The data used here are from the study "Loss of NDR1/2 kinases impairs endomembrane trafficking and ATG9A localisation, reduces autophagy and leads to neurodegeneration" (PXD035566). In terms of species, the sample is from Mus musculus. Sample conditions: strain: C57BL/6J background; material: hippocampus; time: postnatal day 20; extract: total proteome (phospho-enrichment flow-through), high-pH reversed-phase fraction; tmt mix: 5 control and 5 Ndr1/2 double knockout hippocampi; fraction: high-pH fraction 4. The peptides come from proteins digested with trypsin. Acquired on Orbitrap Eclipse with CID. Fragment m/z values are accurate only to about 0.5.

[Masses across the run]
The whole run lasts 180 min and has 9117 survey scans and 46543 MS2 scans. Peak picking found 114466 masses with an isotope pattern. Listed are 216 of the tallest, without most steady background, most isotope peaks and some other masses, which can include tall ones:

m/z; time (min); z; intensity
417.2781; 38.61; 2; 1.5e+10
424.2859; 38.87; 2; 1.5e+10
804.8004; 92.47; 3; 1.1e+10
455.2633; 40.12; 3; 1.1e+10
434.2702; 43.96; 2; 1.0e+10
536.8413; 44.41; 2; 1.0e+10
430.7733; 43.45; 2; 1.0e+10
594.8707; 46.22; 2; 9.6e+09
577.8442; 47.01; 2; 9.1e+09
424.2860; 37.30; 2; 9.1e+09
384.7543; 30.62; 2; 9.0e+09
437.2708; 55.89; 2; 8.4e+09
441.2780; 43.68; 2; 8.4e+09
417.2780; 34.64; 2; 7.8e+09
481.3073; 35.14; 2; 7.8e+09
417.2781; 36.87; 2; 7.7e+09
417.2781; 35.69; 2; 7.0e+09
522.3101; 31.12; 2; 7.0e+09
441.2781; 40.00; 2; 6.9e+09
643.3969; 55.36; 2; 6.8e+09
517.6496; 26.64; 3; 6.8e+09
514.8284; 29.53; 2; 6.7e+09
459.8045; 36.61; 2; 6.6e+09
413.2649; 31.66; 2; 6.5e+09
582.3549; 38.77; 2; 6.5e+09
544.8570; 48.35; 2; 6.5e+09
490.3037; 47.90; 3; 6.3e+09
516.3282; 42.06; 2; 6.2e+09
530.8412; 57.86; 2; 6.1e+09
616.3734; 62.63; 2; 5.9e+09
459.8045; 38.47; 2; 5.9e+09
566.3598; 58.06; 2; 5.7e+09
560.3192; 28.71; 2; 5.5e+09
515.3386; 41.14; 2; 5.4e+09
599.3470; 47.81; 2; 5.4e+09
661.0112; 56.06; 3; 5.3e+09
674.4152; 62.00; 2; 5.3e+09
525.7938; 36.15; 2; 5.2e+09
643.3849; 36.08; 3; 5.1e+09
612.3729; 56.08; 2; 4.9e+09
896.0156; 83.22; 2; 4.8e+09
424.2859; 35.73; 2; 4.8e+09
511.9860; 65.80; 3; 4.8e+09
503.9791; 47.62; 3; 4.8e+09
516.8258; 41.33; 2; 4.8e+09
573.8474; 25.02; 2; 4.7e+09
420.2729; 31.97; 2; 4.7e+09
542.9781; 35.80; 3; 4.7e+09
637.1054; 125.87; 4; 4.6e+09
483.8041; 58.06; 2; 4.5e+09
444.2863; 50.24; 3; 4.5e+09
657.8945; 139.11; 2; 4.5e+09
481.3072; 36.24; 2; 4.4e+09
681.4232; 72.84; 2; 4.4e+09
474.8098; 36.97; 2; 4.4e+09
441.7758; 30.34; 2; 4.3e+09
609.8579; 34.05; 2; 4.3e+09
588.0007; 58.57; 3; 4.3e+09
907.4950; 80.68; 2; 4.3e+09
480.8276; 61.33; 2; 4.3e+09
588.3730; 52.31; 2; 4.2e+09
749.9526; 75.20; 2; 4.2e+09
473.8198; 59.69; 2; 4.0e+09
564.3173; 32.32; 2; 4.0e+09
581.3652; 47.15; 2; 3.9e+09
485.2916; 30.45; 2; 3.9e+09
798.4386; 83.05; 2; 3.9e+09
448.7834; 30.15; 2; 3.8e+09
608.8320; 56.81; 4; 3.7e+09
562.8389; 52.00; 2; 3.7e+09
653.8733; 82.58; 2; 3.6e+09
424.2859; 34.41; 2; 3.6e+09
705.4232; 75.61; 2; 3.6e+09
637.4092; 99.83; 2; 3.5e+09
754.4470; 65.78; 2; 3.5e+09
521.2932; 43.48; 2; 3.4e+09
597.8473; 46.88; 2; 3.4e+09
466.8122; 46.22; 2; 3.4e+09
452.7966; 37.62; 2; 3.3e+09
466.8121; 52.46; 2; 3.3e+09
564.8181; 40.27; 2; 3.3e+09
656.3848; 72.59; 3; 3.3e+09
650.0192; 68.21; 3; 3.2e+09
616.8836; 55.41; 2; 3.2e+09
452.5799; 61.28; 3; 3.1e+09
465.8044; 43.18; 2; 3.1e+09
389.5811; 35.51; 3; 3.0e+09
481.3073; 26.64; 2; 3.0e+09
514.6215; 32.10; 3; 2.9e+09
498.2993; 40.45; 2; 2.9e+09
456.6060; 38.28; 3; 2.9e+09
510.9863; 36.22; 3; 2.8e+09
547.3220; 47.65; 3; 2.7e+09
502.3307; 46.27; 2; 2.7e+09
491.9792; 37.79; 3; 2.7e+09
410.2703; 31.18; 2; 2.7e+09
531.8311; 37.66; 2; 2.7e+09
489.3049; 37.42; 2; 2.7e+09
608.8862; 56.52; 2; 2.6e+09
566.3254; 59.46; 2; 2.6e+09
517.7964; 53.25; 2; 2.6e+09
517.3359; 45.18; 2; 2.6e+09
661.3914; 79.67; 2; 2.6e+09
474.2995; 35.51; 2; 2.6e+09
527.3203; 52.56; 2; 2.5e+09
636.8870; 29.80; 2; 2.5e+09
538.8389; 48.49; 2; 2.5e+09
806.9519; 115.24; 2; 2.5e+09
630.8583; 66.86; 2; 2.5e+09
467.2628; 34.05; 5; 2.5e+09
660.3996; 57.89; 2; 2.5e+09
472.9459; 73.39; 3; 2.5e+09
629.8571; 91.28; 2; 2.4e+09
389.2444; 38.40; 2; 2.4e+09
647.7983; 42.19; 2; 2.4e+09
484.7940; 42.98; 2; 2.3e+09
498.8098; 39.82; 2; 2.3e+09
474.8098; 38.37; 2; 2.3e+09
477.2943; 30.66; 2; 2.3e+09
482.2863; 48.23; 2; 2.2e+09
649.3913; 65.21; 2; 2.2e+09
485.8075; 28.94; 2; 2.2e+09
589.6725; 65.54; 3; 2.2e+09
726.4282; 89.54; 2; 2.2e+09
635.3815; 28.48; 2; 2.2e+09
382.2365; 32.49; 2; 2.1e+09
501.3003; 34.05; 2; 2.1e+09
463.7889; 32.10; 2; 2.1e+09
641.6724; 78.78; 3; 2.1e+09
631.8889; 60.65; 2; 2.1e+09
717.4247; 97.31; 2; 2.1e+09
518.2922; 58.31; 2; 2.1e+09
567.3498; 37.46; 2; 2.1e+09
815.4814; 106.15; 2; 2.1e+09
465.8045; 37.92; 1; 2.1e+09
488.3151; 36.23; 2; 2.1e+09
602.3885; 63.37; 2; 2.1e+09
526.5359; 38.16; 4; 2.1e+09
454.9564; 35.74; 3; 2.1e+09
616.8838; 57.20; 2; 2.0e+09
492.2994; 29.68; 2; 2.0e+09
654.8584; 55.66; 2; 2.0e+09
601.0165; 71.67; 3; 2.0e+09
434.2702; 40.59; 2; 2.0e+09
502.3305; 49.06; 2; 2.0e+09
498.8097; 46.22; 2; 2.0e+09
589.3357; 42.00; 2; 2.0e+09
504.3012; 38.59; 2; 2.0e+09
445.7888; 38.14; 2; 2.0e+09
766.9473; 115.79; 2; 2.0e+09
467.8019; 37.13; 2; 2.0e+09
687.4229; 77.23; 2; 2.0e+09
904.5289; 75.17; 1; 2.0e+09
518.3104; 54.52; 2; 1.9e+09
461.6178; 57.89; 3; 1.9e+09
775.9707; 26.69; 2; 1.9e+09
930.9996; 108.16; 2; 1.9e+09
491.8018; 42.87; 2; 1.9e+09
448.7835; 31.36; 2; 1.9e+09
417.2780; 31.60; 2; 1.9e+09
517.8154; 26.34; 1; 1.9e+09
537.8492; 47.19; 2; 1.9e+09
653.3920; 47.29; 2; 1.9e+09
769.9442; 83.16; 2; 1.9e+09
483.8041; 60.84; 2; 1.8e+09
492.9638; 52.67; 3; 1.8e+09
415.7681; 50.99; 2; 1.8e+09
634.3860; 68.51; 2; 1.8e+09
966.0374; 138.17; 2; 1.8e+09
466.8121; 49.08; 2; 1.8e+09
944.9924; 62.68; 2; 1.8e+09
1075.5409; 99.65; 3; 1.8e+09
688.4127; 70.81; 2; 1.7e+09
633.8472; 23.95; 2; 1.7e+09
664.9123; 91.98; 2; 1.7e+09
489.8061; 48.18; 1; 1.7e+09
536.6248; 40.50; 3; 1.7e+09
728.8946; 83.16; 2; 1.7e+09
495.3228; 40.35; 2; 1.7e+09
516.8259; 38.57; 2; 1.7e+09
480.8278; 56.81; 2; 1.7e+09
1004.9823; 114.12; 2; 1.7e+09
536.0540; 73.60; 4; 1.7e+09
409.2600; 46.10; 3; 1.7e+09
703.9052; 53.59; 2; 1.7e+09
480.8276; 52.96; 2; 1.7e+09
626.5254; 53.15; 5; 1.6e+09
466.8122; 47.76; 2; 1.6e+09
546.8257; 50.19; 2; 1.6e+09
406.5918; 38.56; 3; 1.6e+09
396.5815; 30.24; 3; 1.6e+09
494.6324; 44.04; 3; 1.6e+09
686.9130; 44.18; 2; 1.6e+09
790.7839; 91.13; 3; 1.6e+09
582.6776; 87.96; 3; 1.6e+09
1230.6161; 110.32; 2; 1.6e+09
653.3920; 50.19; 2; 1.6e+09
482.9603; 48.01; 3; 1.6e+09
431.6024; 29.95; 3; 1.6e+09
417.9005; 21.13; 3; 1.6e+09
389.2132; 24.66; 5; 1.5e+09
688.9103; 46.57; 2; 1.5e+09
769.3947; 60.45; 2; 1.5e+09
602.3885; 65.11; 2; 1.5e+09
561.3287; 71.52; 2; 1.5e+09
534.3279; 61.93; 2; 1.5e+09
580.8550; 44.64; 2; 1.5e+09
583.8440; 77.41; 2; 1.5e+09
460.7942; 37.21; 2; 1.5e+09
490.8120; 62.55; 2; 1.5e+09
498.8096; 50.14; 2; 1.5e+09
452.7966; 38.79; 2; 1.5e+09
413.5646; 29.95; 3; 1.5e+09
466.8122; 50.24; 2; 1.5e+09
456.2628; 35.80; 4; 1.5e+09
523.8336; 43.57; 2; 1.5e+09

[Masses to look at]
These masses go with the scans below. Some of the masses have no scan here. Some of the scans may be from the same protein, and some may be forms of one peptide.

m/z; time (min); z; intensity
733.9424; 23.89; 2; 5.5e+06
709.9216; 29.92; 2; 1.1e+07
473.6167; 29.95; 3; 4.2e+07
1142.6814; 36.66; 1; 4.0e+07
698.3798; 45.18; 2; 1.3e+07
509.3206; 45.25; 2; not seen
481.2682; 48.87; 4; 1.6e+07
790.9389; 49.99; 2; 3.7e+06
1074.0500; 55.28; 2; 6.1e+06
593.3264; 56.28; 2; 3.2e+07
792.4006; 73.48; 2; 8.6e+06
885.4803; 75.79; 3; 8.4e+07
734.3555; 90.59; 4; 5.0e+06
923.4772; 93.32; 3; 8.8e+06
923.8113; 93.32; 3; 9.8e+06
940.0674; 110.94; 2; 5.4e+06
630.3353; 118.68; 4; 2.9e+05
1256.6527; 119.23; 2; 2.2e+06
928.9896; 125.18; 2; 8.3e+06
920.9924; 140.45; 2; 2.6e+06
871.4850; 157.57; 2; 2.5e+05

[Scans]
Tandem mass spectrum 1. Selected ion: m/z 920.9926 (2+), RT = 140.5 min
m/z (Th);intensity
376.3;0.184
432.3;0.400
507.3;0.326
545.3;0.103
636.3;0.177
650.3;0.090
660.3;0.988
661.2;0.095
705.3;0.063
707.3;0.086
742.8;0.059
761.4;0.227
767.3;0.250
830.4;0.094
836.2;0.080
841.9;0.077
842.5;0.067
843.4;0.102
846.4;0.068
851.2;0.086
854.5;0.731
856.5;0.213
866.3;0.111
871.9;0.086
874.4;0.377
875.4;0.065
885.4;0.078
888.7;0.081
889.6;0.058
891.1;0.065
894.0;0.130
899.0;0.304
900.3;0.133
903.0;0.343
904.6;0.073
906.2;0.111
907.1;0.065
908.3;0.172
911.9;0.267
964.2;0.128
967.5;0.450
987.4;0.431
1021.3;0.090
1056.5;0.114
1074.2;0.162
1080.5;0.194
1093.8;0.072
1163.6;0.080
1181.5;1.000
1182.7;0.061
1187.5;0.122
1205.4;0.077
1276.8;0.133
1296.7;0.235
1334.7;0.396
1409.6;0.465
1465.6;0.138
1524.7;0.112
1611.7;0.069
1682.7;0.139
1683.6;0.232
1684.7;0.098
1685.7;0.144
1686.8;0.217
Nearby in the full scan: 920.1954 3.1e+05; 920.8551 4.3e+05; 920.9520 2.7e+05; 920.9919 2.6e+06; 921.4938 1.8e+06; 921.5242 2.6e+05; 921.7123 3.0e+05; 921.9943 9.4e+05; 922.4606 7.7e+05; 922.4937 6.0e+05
Fragment matches:
| m/z | ion |
|---|---|
| 376.3 | y1 +K(+229.16) |
| 507.3 | y2 +M |
| 636.3 | y3 +E |
| 767.3 | y4 +M |
| 854.5 | y5 +S |
| 967.5 | y6 +L |
| 1080.5 | y7 +L |
| 1181.5 | y8 +T |
| 1296.7 | y9 +D |
| 1409.6 | y10 +L |
| 705.3 | y10^2+ |
| 1524.7 | y11 +D |
| 432.3 | b2 +(+229.16)-SD |
| 545.3 | b3 +L |
| 660.3 | b4 +D |
| 761.4 | b5 +T |
| 874.4 | b6 +L |
| 987.4 | b7 +L |
| 1205.4 | b9 +SM |
| 1334.7 | b10 +E |
| 1465.6 | b11 +M |
| 1163.6 | y8-H2O |
| 856.5 | b6-H2O |
| 1056.5 | b8-H2O |
| 1187.5 | b9-H2O |
| 846.4 | a6 |
| 911.9 | p-H2O^2+ |
| 661.2 | b4 iso1 |
| 875.4 | b6 iso1 |
| 1182.7 | y8 iso1 |
First choice: (+229.16)-SDLDTLLSMEMK(+229.16)
ID confidence: very strong, 99%
Lower-ranked matches: -
Source protein: Engulfment and cell motility protein 2 (Elmo2, Q8BHL5)

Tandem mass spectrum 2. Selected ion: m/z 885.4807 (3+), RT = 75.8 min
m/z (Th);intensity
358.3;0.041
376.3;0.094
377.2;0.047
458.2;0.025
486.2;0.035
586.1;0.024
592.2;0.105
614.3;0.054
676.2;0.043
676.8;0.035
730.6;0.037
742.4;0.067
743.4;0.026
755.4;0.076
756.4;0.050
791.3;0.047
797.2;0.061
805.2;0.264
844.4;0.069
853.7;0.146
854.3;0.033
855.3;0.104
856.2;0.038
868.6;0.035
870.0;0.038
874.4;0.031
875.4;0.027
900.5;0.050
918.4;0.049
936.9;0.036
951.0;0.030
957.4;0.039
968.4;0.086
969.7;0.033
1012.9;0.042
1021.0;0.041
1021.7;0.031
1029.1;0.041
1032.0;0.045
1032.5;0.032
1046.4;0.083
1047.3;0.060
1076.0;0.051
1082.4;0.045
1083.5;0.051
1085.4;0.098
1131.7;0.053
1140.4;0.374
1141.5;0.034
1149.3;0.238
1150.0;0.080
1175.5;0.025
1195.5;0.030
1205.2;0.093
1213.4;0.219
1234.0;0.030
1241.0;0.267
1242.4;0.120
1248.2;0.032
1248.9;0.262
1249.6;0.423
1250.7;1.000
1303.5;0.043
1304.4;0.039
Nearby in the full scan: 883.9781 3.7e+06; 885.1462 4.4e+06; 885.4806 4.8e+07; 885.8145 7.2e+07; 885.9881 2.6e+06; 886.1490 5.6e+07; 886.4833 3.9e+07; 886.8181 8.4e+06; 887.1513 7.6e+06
Fragment matches:
| m/z | ion |
|---|---|
| 376.3 | y1 +K(+229.16) |
| 592.2 | y3 +SE |
| 755.4 | y4 +Y |
| 918.4 | y5 +Y |
| 1046.4 | y6 +Q |
| 1175.5 | y7 +E |
| 1303.5 | y8 +Q |
| 1021.0 | y14^2+ |
| 1085.4 | y15^2+ +Q |
| 1149.3 | y16^2+ +Q |
| 486.2 | b2 +(+229.16)-QQ |
| 614.3 | b3 +Q |
| 742.4 | b4 +Q |
| 855.3 | b5 +L |
| 968.4 | b6 +L |
| 1082.4 | b7 +N |
| 1195.5 | b8 +L |
| 805.2 | b11^2+ +RQE |
| 1032.0 | b14^2+ +QYY |
| 1140.4 | b16^2+ +SE |
| 458.2 | a2 |
| 743.4 | b4 iso1 |
| 856.2 | b5 iso1 |
| 1047.3 | y6 iso1 |
| 1304.4 | y8 iso1 |
First choice: (+229.16)-QQQQLLNLRQEQYYSEK(+229.16)
ID confidence: very strong, 99%
Lower-ranked matches: -
Source protein: 1-phosphatidylinositol 4,5-bisphosphate phosphodiesterase beta-1 (Plcb1, Q9Z1B3)

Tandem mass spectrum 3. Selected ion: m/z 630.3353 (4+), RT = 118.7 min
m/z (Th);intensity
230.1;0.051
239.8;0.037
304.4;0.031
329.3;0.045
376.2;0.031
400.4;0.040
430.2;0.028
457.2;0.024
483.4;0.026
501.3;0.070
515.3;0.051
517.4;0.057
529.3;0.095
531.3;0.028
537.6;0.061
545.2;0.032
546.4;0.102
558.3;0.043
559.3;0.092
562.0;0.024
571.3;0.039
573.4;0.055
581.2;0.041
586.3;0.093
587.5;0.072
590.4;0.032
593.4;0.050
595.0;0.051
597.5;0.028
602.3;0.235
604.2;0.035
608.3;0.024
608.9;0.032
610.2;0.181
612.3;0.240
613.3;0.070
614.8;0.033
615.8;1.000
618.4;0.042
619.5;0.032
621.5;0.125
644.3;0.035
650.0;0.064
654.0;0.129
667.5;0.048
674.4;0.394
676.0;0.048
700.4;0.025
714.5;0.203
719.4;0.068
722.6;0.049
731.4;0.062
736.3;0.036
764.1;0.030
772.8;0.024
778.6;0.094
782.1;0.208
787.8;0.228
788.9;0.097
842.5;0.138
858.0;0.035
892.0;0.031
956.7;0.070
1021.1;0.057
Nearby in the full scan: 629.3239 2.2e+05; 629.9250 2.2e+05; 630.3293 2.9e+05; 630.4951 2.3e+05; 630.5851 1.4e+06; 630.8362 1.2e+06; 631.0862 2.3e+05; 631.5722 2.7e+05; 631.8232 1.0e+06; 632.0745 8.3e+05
Fragment matches:
| m/z | ion |
|---|---|
| 736.3 | y5 |
| 546.4 | y8^2+ +QQV |
| 667.5 | y10^2+ +LE |
| 731.4 | y11^2+ +Q |
| 615.8 | y14^3+ +LNR |
| 654.0 | y15^3+ +D |
| 430.2 | b2 +(+229.16)-SL |
| 559.3 | b3 +E |
| 674.4 | b4 +D |
| 529.3 | b7^2+ +LNR |
| 650.0 | b9^2+ +QL |
| 714.5 | b10^2+ +E |
| 778.6 | b11^2+ +Q |
| 842.5 | b12^2+ +Q |
| 892.0 | b13^2+ +V |
| 956.7 | b14^2+ +E |
| 1021.1 | b15^2+ +E |
| 782.1 | b17^3+ +FR |
| 531.3 | a3 |
First choice: (+229.16)-SLEDLNRQLEQQVEEFRR
ID confidence: very strong, 99%
Lower-ranked matches: -
Source protein: Apolipoprotein A-IV (Apoa4, P06728)

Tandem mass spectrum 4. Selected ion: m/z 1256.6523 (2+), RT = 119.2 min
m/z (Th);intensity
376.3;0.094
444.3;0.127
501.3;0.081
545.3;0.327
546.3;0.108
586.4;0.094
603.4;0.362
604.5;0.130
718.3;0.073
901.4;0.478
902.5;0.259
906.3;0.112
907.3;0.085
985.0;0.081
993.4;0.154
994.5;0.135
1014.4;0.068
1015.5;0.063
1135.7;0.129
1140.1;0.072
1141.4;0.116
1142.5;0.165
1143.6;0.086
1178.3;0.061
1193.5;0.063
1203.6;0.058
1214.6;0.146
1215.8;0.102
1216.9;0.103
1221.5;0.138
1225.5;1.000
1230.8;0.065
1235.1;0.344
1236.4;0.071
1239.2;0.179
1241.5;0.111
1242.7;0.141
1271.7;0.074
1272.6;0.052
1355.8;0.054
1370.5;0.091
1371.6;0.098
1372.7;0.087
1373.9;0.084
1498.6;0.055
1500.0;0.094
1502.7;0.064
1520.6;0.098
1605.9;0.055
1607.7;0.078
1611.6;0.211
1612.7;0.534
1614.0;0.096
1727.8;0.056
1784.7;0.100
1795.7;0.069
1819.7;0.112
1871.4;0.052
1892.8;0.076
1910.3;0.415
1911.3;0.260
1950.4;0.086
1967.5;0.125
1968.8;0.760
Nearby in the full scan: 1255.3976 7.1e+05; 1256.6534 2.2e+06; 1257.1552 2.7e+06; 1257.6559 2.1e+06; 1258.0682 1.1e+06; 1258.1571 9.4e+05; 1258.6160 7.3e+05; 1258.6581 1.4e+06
Fragment matches:
| m/z | ion |
|---|---|
| 376.3 | y1 +K(+229.16) |
| 603.4 | y3 +QV |
| 718.3 | y4 +D |
| 906.3 | y6 +GM |
| 993.4 | y7 +S |
| 1241.5 | y9 +TF |
| 1370.5 | y10 +E |
| 1498.6 | y11 +Q |
| 1611.6 | y12 +L |
| 444.3 | b2 +(+229.16)-TL |
| 545.3 | b3 +T |
| 901.4 | b7 |
| 1014.4 | b8 +L |
| 1142.5 | b9 +Q |
| 1271.7 | b10 +E |
| 586.4 | y3-NH3 |
| 1355.8 | b11-NH3 |
| 1502.7 | b12-NH3 |
| 1892.8 | b16-NH3 |
| 546.3 | b3 iso1 |
| 604.5 | y3 iso1 |
| 902.5 | b7 iso1 |
| 1143.6 | b9 iso1 |
| 1272.6 | b10 iso1 |
First choice: (+229.16)-TLTPSGDLQETFSGMDQVK(+229.16)
ID confidence: very strong, 99%
Lower-ranked matches: -
Source protein: Presequence protease, mitochondrial (Pitrm1, Q8K411)

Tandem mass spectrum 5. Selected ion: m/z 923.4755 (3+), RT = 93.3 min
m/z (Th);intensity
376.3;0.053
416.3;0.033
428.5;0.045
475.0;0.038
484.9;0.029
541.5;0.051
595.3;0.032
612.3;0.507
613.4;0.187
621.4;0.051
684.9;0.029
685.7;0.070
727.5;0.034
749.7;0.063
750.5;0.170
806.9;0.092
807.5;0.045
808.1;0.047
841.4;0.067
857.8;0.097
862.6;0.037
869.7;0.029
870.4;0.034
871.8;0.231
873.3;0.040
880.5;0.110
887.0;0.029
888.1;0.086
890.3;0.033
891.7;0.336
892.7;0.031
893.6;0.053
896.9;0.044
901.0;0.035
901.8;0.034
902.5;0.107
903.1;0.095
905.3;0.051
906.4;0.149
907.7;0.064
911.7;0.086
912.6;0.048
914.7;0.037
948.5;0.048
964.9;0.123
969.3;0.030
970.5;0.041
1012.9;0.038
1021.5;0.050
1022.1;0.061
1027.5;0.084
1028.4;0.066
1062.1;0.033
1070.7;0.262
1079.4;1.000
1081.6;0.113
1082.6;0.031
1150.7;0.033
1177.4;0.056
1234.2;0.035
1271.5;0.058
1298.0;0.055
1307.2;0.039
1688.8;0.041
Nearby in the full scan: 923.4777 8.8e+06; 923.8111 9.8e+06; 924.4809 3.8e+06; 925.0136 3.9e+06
Fragment matches:
| m/z | ion |
|---|---|
| 416.3 | y3 +LQR |
| 612.3 | y5 +PV |
| 727.5 | y6 +D |
| 841.4 | y7 +N |
| 970.5 | y8 +E |
| 1027.5 | y9 +G |
| 901.0 | y15^2+ |
| 484.9 | b6^2+ |
| 1081.6 | b7 +I |
| 541.5 | b7^2+ |
| 621.4 | b8^2+ +C(+57.02) |
| 806.9 | b11^2+ +QEN |
| 871.8 | b12^2+ +E |
| 964.9 | b14^2+ +GE |
| 1021.5 | b15^2+ +N |
| 1079.4 | b16^2+ +D |
| 948.5 | y16-H2O^2+ |
| 891.7 | y15-H2O^2+ or b13-NH3^2+ |
| 1028.4 | y9 iso1 |
| 1082.6 | b7 iso1 |
First choice: (+229.16)-LRNIELIC(+57.02)QENEGENDPVLQR
ID confidence: very strong, 99%
Lower-ranked matches: -
Source protein: Microtubule-associated protein RP/EB family member 1 (Mapre1, Q61166)

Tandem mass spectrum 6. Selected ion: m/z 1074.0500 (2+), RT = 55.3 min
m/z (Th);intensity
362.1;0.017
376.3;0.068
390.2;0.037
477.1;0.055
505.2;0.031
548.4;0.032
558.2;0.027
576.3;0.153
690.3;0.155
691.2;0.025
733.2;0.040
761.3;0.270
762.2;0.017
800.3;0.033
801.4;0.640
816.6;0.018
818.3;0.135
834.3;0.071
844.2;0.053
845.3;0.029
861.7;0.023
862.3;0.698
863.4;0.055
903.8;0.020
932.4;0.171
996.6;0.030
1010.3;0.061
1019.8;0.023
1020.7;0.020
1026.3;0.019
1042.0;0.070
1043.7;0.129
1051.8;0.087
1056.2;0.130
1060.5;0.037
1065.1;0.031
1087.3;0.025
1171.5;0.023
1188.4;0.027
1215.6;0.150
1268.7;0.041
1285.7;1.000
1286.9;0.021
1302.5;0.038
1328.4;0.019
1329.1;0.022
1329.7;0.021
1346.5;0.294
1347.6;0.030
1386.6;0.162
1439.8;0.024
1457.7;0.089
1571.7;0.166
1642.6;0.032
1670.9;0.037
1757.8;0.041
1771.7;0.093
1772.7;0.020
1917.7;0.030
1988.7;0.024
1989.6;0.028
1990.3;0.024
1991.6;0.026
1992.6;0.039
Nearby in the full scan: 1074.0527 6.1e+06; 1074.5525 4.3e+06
Fragment matches:
| m/z | ion |
|---|---|
| 376.3 | y1 +K(+229.16) |
| 505.2 | y2 +E |
| 801.4 | y5 +PQA |
| 932.4 | y6 +M |
| 1060.5 | y7 +Q |
| 1188.4 | y8 +Q |
| 1285.7 | y9 +P |
| 1386.6 | y10 +T |
| 1457.7 | y11 +A |
| 1670.9 | y13 +VN |
| 1757.8 | y14 +S |
| 390.2 | b1 +(+229.16)-C(+57.02) |
| 477.1 | b2 +S |
| 690.3 | b4 +VN |
| 761.3 | b5 +A |
| 862.3 | b6 +T |
| 1215.6 | b9 +PQQ |
| 1346.5 | b10 +M |
| 1642.6 | b13 +PQA |
| 1771.7 | b14 +E |
| 1171.5 | y8-NH3 |
| 1268.7 | y9-NH3 |
| 1439.8 | y11-H2O |
| 844.2 | b6-H2O |
| 362.1 | a1 |
| 548.4 | a3 |
| 733.2 | a5 |
| 834.3 | a6 |
| 576.3 | y3 or b3 |
| 1571.7 | b12 or y12 |
| 1065.1 | p-H2O^2+ |
| 691.2 | b4 iso1 |
| 762.2 | b5 iso1 |
| 863.4 | b6 iso1 |
| 1347.6 | b10 iso1 |
| 1772.7 | b14 iso1 |
First choice: (+229.16)-C(+57.02)SVNATPQQMPQAEK(+229.16)
ID confidence: very strong, 99%
Lower-ranked matches: -
Source protein: Presequence protease, mitochondrial (Pitrm1, Q8K411)

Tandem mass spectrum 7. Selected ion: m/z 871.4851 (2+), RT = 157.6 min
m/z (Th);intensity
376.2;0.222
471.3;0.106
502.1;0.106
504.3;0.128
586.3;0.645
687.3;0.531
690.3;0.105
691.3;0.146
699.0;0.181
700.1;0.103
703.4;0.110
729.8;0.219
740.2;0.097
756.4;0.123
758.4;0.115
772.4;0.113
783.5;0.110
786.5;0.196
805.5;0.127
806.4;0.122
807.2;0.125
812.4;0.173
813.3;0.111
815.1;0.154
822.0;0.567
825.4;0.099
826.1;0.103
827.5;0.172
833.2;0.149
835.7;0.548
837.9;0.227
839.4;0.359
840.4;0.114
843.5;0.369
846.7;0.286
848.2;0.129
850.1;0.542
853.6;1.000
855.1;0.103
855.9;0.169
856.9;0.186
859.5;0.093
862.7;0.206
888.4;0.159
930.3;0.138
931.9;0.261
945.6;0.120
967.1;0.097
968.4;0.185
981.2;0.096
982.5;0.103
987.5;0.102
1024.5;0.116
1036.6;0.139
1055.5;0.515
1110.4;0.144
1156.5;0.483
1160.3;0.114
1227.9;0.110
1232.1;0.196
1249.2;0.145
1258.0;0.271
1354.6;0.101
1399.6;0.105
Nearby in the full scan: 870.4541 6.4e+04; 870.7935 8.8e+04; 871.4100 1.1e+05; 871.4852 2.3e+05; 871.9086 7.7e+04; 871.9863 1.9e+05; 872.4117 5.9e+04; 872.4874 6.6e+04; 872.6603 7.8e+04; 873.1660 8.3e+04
Fragment matches:
| m/z | ion |
|---|---|
| 687.3 | y7 |
| 930.3 | y9 +QD |
| 1156.5 | y11 +LL |
| 1399.6 | y13 +QD |
| 471.3 | b2 +(+229.16)-LQ |
| 586.3 | b3 +D |
| 812.4 | b5 +LL |
| 1055.5 | b7 +QD |
| 1354.6 | b10 +LGE |
| 813.3 | b5 iso1 |
First choice: (+229.16)-LQDLLQDLGEAAAR
ID confidence: very strong, 99%
Lower-ranked matches: -
Source protein: Hexosaminidase D (Hexd, Q3U4H6)

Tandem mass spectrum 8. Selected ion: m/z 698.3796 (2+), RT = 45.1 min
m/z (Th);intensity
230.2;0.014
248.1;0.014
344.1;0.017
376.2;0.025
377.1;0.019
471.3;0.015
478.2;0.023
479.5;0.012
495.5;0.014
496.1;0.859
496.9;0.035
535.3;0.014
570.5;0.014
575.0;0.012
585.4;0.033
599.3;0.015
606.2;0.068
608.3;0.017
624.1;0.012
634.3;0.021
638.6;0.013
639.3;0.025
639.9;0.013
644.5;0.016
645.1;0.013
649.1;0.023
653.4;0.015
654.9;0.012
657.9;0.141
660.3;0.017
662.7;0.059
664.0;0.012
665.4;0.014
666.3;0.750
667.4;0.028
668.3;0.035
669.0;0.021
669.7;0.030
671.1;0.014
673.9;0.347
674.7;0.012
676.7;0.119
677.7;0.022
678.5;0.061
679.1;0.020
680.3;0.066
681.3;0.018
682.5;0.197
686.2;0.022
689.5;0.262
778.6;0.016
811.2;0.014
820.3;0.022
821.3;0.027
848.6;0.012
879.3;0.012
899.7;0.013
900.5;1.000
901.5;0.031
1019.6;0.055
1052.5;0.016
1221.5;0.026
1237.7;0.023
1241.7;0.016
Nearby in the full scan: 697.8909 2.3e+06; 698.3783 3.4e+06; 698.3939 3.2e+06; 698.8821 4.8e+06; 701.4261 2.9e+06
Fragment matches:
| m/z | ion |
|---|---|
| 496.1 | y4 |
| 585.4 | b3 +(+229.16)-NLQ |
| 900.5 | b6 +SLD |
| 1221.5 | b9 +PSH |
| 478.2 | y4-H2O |
| 689.5 | p-H2O^2+ |
| 901.5 | b6 iso1 |
First choice: (+229.16)-NLQSLDPSHR
ID confidence: moderate, 80%
Lower-ranked matches: something unlisted - very weak, 20%
Source protein: Cholecystokinin (Cck, P09240), if the peptide is right

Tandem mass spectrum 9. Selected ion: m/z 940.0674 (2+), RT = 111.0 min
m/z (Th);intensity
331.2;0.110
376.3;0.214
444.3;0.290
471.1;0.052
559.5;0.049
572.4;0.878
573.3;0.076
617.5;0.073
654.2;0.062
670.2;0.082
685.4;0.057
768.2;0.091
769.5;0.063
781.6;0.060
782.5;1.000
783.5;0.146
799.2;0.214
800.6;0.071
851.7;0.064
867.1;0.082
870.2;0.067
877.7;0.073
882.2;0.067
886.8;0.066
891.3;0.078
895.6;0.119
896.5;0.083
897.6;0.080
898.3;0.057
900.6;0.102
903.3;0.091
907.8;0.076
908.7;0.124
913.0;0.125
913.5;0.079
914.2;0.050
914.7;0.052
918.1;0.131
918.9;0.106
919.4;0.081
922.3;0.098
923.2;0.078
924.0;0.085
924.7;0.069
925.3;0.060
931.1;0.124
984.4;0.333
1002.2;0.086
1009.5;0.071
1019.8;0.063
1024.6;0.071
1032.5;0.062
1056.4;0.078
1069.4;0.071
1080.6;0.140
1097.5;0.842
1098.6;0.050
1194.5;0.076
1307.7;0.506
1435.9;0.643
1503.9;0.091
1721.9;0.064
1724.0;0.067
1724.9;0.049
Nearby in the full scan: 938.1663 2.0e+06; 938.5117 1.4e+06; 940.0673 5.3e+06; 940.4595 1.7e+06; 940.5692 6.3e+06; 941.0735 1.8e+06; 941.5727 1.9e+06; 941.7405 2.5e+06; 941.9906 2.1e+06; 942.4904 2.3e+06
Fragment matches:
| m/z | ion |
|---|---|
| 376.3 | y1 +K(+229.16) |
| 572.4 | y3 +PV |
| 685.4 | y4 +I |
| 782.5 | y5 +P |
| 895.6 | y6 +I |
| 1009.5 | y7 +N |
| 1080.6 | y8 +A |
| 1435.9 | y11 +PEE |
| 331.2 | b1 +(+229.16)-T |
| 444.3 | b2 +I |
| 670.2 | b4 +PE |
| 799.2 | b5 +E |
| 984.4 | b7 +AN |
| 1097.5 | b8 +I |
| 1194.5 | b9 +P |
| 1307.7 | b10 +I |
| 1503.9 | b12 +PV |
| 931.1 | p-H2O^2+ |
| 573.3 | y3 iso1 |
| 783.5 | y5 iso1 |
| 896.5 | y6 iso1 |
| 1098.6 | b8 iso1 |
First choice: (+229.16)-TIPEEANIPIPVK(+229.16)
ID confidence: very strong, 99%
Lower-ranked matches: -
Source protein: Peptidyl-glycine alpha-amidating monooxygenase (Pam, P97467)

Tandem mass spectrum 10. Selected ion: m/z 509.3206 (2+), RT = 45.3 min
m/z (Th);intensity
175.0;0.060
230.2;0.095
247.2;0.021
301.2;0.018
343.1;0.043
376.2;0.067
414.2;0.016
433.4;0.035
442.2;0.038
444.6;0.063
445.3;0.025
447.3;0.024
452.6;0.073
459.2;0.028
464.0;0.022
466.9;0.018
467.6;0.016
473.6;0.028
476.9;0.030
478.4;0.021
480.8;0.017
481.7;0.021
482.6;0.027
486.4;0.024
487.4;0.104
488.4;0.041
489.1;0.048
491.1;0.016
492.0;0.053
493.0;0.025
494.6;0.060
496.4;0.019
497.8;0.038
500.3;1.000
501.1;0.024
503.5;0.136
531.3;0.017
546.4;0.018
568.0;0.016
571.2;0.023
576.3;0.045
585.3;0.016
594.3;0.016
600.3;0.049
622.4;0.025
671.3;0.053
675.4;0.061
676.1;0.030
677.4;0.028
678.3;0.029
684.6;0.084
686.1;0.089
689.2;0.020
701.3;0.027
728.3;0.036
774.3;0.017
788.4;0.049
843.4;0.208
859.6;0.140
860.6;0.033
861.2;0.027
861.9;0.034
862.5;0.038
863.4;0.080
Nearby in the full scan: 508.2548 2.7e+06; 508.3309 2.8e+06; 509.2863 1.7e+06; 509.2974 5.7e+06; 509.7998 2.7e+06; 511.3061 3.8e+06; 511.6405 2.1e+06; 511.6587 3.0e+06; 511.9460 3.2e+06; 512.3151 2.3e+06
Fragment matches: none
First choice: unassigned

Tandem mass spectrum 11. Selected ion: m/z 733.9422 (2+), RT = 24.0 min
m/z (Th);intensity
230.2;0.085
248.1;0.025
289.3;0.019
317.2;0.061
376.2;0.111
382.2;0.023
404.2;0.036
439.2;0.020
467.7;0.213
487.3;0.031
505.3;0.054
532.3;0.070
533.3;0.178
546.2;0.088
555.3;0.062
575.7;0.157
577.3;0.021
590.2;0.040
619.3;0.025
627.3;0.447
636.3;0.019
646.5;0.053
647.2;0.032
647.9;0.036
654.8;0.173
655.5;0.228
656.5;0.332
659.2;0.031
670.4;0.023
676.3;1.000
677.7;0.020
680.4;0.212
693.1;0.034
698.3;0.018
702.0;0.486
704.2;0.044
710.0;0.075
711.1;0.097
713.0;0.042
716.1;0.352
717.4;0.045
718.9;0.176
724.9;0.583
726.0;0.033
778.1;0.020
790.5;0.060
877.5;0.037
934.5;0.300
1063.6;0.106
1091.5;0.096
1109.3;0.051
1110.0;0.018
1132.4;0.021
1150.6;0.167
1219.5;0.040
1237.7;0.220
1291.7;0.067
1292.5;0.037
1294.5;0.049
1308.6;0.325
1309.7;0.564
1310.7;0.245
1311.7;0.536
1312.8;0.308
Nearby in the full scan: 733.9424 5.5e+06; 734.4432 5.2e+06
Fragment matches:
| m/z | ion |
|---|---|
| 376.2 | y1 +K(+229.16) |
| 790.5 | y3 +GK(+229.16) |
| 877.5 | y4 +S |
| 934.5 | y5 +G |
| 467.7 | y5^2+ |
| 1063.6 | y6 +E |
| 532.3 | y6^2+ |
| 1150.6 | y7 +S |
| 575.7 | y7^2+ |
| 317.2 | b1 +(+229.16)-S |
| 404.2 | b2 +S |
| 533.3 | b3 +E |
| 590.2 | b4 +G |
| 1091.5 | b7 +SGK(+229.16) |
| 546.2 | b7^2+ |
| 659.2 | b5-H2O |
| 289.3 | a1 |
| 505.3 | a3 |
| 724.9 | p-H2O^2+ |
First choice: (+229.16)-SSEGSGK(+229.16)K(+229.16)
ID confidence: very strong, 99%
Lower-ranked matches: -
Source protein: 1-phosphatidylinositol 4,5-bisphosphate phosphodiesterase beta-1 (Plcb1, Q9Z1B3)

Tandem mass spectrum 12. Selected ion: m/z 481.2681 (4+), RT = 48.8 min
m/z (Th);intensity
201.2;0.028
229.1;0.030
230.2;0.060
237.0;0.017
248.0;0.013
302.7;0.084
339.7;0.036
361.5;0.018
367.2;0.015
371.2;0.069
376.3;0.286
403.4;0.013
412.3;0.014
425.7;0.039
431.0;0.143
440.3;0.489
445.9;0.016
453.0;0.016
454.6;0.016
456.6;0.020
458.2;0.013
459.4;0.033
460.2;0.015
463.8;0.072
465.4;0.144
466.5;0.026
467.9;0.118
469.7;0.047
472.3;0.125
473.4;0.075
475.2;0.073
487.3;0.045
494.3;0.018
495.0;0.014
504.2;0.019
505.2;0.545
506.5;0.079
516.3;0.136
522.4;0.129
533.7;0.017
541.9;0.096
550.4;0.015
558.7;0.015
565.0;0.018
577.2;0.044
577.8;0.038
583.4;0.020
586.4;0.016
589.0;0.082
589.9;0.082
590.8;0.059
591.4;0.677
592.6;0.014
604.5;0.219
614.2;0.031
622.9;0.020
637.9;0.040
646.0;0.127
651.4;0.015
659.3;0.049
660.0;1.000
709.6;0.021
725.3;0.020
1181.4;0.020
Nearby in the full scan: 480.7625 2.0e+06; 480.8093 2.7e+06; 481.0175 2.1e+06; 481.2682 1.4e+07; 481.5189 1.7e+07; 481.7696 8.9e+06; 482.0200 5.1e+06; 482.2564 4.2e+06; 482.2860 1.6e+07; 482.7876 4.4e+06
Fragment matches:
| m/z | ion |
|---|---|
| 376.3 | y1 +K(+229.16) |
| 505.2 | y2 +E |
| 604.5 | y3 +V |
| 302.7 | y3^2+ |
| 371.2 | y4^2+ +H |
| 522.4 | b2 +(+229.16)-YE |
| 339.7 | b3^2+ +R |
| 541.9 | b6^2+ +QEF |
| 591.4 | b7^2+ +V |
| 660.0 | b8^2+ +H |
| 440.3 | b8^3+ |
| 709.6 | b9^2+ +V |
| 516.3 | b10^3+ +E |
| 487.3 | y2-H2O |
| 459.4 | b5-H2O^2+ |
First choice: (+229.16)-YERQEFVHVEK(+229.16)
ID confidence: very strong, 99%
Lower-ranked matches: -
Source protein: ArfGAP with dual PH domains 1 (Adap1, E9PY16)

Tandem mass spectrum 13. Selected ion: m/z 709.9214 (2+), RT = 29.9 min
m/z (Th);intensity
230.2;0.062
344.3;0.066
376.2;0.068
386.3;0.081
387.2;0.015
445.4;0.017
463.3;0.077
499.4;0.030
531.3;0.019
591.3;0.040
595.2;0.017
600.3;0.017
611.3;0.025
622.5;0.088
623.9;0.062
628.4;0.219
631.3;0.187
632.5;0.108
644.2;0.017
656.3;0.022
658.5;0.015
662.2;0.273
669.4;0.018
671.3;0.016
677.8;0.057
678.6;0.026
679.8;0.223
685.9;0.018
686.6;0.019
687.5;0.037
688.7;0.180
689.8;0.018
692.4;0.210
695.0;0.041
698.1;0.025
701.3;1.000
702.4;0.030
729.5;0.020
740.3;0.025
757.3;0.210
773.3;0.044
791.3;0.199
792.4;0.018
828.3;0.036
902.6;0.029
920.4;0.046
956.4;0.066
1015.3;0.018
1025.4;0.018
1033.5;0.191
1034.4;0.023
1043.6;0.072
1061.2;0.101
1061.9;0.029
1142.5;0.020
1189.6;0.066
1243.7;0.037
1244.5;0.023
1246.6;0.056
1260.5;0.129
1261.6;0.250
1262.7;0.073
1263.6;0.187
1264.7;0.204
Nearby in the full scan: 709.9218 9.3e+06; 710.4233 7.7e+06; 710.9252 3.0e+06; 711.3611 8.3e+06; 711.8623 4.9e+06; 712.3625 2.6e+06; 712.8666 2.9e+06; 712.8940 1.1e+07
Fragment matches:
| m/z | ion |
|---|---|
| 376.2 | y1 +K(+229.16) |
| 463.3 | y2 +S |
| 591.3 | y3 +Q |
| 662.2 | y4 +A |
| 791.3 | y5 +E |
| 920.4 | y6 +E |
| 1033.5 | y7 +L |
| 386.3 | b1 +(+229.16)-R |
| 499.4 | b2 +L |
| 628.4 | b3 +E |
| 757.3 | b4 +E |
| 828.3 | b5 +A |
| 956.4 | b6 +Q |
| 1043.6 | b7 +S |
| 773.3 | y5-H2O |
| 902.6 | y6-H2O |
| 611.3 | b3-NH3 |
| 740.3 | b4-NH3 |
| 701.3 | p-H2O^2+ |
| 387.2 | b1 iso1 |
| 792.4 | y5 iso1 |
| 1034.4 | y7 iso1 |
First choice: (+229.16)-RLEEAQSK(+229.16)
ID confidence: very strong, 99%
Lower-ranked matches: -
Source protein: 1-phosphatidylinositol 4,5-bisphosphate phosphodiesterase beta-1 (Plcb1, Q9Z1B3)

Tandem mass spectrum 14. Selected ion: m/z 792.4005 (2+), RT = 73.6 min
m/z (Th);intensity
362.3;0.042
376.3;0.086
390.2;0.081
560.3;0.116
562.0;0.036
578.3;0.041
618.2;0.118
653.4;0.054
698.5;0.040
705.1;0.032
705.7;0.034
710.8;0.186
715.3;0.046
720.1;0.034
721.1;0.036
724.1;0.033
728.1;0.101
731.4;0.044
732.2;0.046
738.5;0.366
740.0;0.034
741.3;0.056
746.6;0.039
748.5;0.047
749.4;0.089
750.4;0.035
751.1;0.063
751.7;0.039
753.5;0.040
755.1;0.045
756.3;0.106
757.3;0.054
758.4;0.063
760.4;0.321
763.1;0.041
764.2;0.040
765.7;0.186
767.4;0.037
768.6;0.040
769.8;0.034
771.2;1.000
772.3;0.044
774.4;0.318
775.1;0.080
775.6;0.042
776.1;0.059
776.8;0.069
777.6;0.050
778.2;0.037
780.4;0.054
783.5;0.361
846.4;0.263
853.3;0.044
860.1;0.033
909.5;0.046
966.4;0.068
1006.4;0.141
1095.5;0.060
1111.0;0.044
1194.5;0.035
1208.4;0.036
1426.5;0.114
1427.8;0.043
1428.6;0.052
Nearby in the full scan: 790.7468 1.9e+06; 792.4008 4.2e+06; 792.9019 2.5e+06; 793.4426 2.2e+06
Fragment matches:
| m/z | ion |
|---|---|
| 376.3 | y1 +K(+229.16) |
| 578.3 | y2 +W(+15.99) |
| 738.5 | y3 +C(+57.02) |
| 853.3 | y4 +D |
| 966.4 | y5 +L |
| 1095.5 | y6 +E |
| 1194.5 | y7 +V |
| 390.2 | b1 +(+229.16)-C(+57.02) |
| 618.2 | b3 +VE |
| 731.4 | b4 +L |
| 846.4 | b5 +D |
| 1006.4 | b6 +C(+57.02) |
| 1208.4 | b7 +W(+15.99) |
| 560.3 | y2-H2O |
| 783.5 | p-H2O^2+ |
First choice: (+229.16)-C(+57.02)VELDC(+57.02)W(+15.99)K(+229.16)
ID confidence: strong, 90%
Lower-ranked matches: -
Source protein: 1-phosphatidylinositol 4,5-bisphosphate phosphodiesterase beta-1 (Plcb1, Q9Z1B3) (or a close relative)

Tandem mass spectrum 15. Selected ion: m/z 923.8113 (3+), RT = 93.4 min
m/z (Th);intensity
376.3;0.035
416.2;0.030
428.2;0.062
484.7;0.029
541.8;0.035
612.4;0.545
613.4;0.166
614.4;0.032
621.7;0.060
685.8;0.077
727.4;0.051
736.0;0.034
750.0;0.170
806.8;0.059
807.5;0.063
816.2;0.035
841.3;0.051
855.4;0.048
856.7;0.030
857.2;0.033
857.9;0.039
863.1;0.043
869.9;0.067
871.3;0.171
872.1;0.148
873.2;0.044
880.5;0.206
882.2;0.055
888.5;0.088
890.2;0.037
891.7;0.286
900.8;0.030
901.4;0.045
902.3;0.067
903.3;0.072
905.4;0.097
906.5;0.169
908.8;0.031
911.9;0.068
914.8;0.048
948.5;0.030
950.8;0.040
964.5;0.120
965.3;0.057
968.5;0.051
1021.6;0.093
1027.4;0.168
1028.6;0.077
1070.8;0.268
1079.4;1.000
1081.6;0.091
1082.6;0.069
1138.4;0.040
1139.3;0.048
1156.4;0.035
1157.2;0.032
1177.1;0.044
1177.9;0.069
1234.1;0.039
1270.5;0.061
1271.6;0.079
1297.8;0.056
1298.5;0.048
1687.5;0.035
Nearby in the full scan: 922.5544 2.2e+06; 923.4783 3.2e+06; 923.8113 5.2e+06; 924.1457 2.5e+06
Fragment matches:
| m/z | ion |
|---|---|
| 416.2 | y3 +LQR |
| 612.4 | y5 +PV |
| 727.4 | y6 +D |
| 841.3 | y7 +N |
| 1027.4 | y9 +GE |
| 1156.4 | y10 +E |
| 1270.5 | y11 +N |
| 855.4 | b5 |
| 428.2 | b5^2+ |
| 968.5 | b6 +L |
| 1081.6 | b7 +I |
| 750.0 | b10^2+ +C(+57.02)QE |
| 806.8 | b11^2+ +N |
| 871.3 | b12^2+ +E |
| 964.5 | b14^2+ +GE |
| 1021.6 | b15^2+ +N |
| 1079.4 | b16^2+ +D |
| 1177.1 | b18^2+ +PV |
| 1297.8 | b20^2+ +LQ |
| 1070.8 | b16-NH3^2+ |
| 1028.6 | y9 iso1 |
| 1082.6 | b7 iso1 |
First choice: (+229.16)-LRNIELIC(+57.02)QENEGENDPVLQR picked at isotope +1
ID confidence: very strong, 99%
Lower-ranked matches: -
Source protein: Microtubule-associated protein RP/EB family member 1 (Mapre1, Q61166)

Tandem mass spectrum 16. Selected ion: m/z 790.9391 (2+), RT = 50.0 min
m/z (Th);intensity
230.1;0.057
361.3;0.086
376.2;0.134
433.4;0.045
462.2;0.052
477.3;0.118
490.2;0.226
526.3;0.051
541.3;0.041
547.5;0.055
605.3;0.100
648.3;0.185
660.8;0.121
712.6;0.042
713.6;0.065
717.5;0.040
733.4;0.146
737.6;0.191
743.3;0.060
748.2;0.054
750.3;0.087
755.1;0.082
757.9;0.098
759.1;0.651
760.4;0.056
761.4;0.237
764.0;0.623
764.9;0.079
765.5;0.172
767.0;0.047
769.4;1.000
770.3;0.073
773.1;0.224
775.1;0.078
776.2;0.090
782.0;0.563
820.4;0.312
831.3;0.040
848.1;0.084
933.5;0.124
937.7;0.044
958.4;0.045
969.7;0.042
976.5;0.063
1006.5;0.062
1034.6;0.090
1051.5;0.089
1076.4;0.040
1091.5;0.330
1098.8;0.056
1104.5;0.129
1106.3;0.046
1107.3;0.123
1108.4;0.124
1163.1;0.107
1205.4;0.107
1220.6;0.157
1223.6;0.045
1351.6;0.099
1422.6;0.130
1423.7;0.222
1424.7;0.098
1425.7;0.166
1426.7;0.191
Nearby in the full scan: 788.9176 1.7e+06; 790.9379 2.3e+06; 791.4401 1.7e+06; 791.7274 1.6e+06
Fragment matches:
| m/z | ion |
|---|---|
| 376.2 | y1 +K(+229.16) |
| 477.3 | y2 +T |
| 605.3 | y3 +Q |
| 733.4 | y4 +Q |
| 820.4 | y5 +S |
| 933.5 | y6 +I |
| 1034.6 | y7 +T |
| 1091.5 | y8 +G |
| 1220.6 | y9 +E |
| 361.3 | b1 +(+229.16)-M |
| 490.2 | b2 +E |
| 648.3 | b4 +GT |
| 761.4 | b5 +I |
| 976.5 | b7 +SQ |
| 1104.5 | b8 +Q |
| 1205.4 | b9 +T |
| 743.3 | b5-H2O |
| 958.4 | b7-H2O |
| 462.2 | a2 |
| 1076.4 | a8 |
| 782.0 | p-H2O^2+ |
First choice: (+229.16)-MEGTISQQTK(+229.16)
ID confidence: very strong, 99%
Lower-ranked matches: -
Source protein: Citron Rho-interacting kinase (Cit, P49025)

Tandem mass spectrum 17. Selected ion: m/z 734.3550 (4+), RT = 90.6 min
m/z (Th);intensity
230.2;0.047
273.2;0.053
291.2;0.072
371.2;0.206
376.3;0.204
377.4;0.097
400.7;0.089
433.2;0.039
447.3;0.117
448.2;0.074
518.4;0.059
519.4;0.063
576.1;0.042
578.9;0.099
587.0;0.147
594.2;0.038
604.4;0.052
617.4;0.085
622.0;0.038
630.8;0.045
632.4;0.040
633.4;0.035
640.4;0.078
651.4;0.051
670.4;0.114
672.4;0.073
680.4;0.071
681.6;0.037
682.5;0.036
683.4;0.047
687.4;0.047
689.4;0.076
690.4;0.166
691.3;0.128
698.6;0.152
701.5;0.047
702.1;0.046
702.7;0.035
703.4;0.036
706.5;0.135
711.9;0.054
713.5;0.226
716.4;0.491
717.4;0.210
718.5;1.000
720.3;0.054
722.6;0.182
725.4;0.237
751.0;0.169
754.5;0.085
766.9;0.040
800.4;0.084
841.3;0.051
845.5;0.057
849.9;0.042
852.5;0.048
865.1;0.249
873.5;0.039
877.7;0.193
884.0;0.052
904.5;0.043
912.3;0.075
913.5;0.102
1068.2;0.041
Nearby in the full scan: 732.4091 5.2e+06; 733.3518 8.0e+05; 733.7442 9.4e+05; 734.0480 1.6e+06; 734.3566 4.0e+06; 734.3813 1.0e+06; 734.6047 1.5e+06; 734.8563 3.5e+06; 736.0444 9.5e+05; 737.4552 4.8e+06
Fragment matches:
| m/z | ion |
|---|---|
| 617.4 | y6 |
| 754.5 | y7 +H |
| 1068.2 | y19^2+ |
| 400.7 | b5^2+ |
| 587.0 | b8^2+ +AWD |
| 865.1 | b13^2+ |
| 751.0 | b11^2+ or y20^3+ |
| 800.4 | b5 or b12^2+ |
First choice: (+229.16)-SVRLDAWDEAQVEFM(+15.99)ASHGNEAAR
ID confidence: strong, 90%
Lower-ranked matches: -
Source protein: ArfGAP with dual PH domains 1 (Adap1, E9PY16)

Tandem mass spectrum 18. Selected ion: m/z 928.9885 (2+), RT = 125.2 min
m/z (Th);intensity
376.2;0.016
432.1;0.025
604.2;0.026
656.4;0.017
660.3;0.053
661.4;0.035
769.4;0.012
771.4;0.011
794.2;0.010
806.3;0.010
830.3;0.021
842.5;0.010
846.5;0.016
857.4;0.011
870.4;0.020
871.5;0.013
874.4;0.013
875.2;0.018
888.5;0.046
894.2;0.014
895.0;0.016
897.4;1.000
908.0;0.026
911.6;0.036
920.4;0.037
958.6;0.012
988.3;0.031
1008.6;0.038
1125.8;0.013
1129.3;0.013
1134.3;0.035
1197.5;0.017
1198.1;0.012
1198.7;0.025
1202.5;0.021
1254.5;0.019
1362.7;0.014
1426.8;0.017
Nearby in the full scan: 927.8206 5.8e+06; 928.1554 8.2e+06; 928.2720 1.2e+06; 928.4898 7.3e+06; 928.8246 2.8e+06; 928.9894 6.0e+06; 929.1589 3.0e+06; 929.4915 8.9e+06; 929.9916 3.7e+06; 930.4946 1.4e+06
Compared with scan 1, the neutral mass is about 15.99 Da heavier. The peaks in common include scan 1's b2, b4, b6 and y1. Moved by the same mass: scan 1's y5 to 870.4.
Fragment matches:
| m/z | ion |
|---|---|
| 376.2 | y1 +K(+229.16) |
| 870.4 | y5 |
| 432.1 | b2 +(+229.16)-SD |
| 660.3 | b4 +LD |
| 874.4 | b6 +TL |
| 871.5 | y5 iso1 |
First choice: (+229.16)-SDLDTLLSM(+15.99)EMK(+229.16)
ID confidence: weak, 50%
Lower-ranked matches: (+229.16)-SDLDTLLSMEM(+15.99)K(+229.16) - very weak, 35%
Positional isomers that this scan does not fully resolve.
Source protein: Engulfment and cell motility protein 2 (Elmo2, Q8BHL5)

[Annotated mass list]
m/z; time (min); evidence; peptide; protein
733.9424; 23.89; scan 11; (+229.16)-SSEGSGK(+229.16)K(+229.16); Plcb1
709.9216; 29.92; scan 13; (+229.16)-RLEEAQSK(+229.16); Plcb1
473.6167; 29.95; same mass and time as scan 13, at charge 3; (+229.16)-RLEEAQSK(+229.16); Plcb1
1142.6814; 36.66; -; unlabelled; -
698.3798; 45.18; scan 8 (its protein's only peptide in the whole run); (+229.16)-NLQSLDPSHR (uncertain); Cck, if the peptide is right (rests on one peptide)
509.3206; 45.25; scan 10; unlabelled; -
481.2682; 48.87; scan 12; (+229.16)-YERQEFVHVEK(+229.16); Adap1
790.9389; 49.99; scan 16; (+229.16)-MEGTISQQTK(+229.16); Cit
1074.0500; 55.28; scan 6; (+229.16)-C(+57.02)SVNATPQQMPQAEK(+229.16); Pitrm1
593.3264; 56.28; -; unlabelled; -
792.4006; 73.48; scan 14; (+229.16)-C(+57.02)VELDC(+57.02)W(+15.99)K(+229.16); Plcb1 (or a close relative)
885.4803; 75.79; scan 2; (+229.16)-QQQQLLNLRQEQYYSEK(+229.16); Plcb1
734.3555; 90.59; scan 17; (+229.16)-SVRLDAWDEAQVEFM(+15.99)ASHGNEAAR; Adap1
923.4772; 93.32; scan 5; (+229.16)-LRNIELIC(+57.02)QENEGENDPVLQR; Mapre1
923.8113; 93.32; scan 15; (+229.16)-LRNIELIC(+57.02)QENEGENDPVLQR picked at isotope +1; Mapre1
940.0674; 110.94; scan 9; (+229.16)-TIPEEANIPIPVK(+229.16); Pam
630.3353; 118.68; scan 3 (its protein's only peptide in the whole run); (+229.16)-SLEDLNRQLEQQVEEFRR; Apoa4 (rests on one peptide)
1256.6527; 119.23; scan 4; (+229.16)-TLTPSGDLQETFSGMDQVK(+229.16); Pitrm1
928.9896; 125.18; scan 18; (+229.16)-SDLDTLLSM(+15.99)EMK(+229.16) (site uncertain); Elmo2
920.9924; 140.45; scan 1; (+229.16)-SDLDTLLSMEMK(+229.16); Elmo2
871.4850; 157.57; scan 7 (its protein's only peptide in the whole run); (+229.16)-LQDLLQDLGEAAAR; Hexd (rests on one peptide)

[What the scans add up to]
- Scans 2, 11, 13 and 14: 4 peptides of 1-phosphatidylinositol 4,5-bisphosphate phosphodiesterase beta-1 (Plcb1, Q9Z1B3). These scans cover residues 359-366, 473-480, 1012-1028 and 1112-1119 of its 1216 residues. 1 of the peptides could also come from a close relative.
- Scans 4 and 6: 2 peptides of Presequence protease, mitochondrial (Pitrm1, Q8K411). These scans cover residues 729-747 and 780-794 of its 1036 residues.
- Scans 12 and 17: 2 peptides of ArfGAP with dual PH domains 1 (Adap1, E9PY16). These scans cover residues 59-82 and 113-123 of its 374 residues.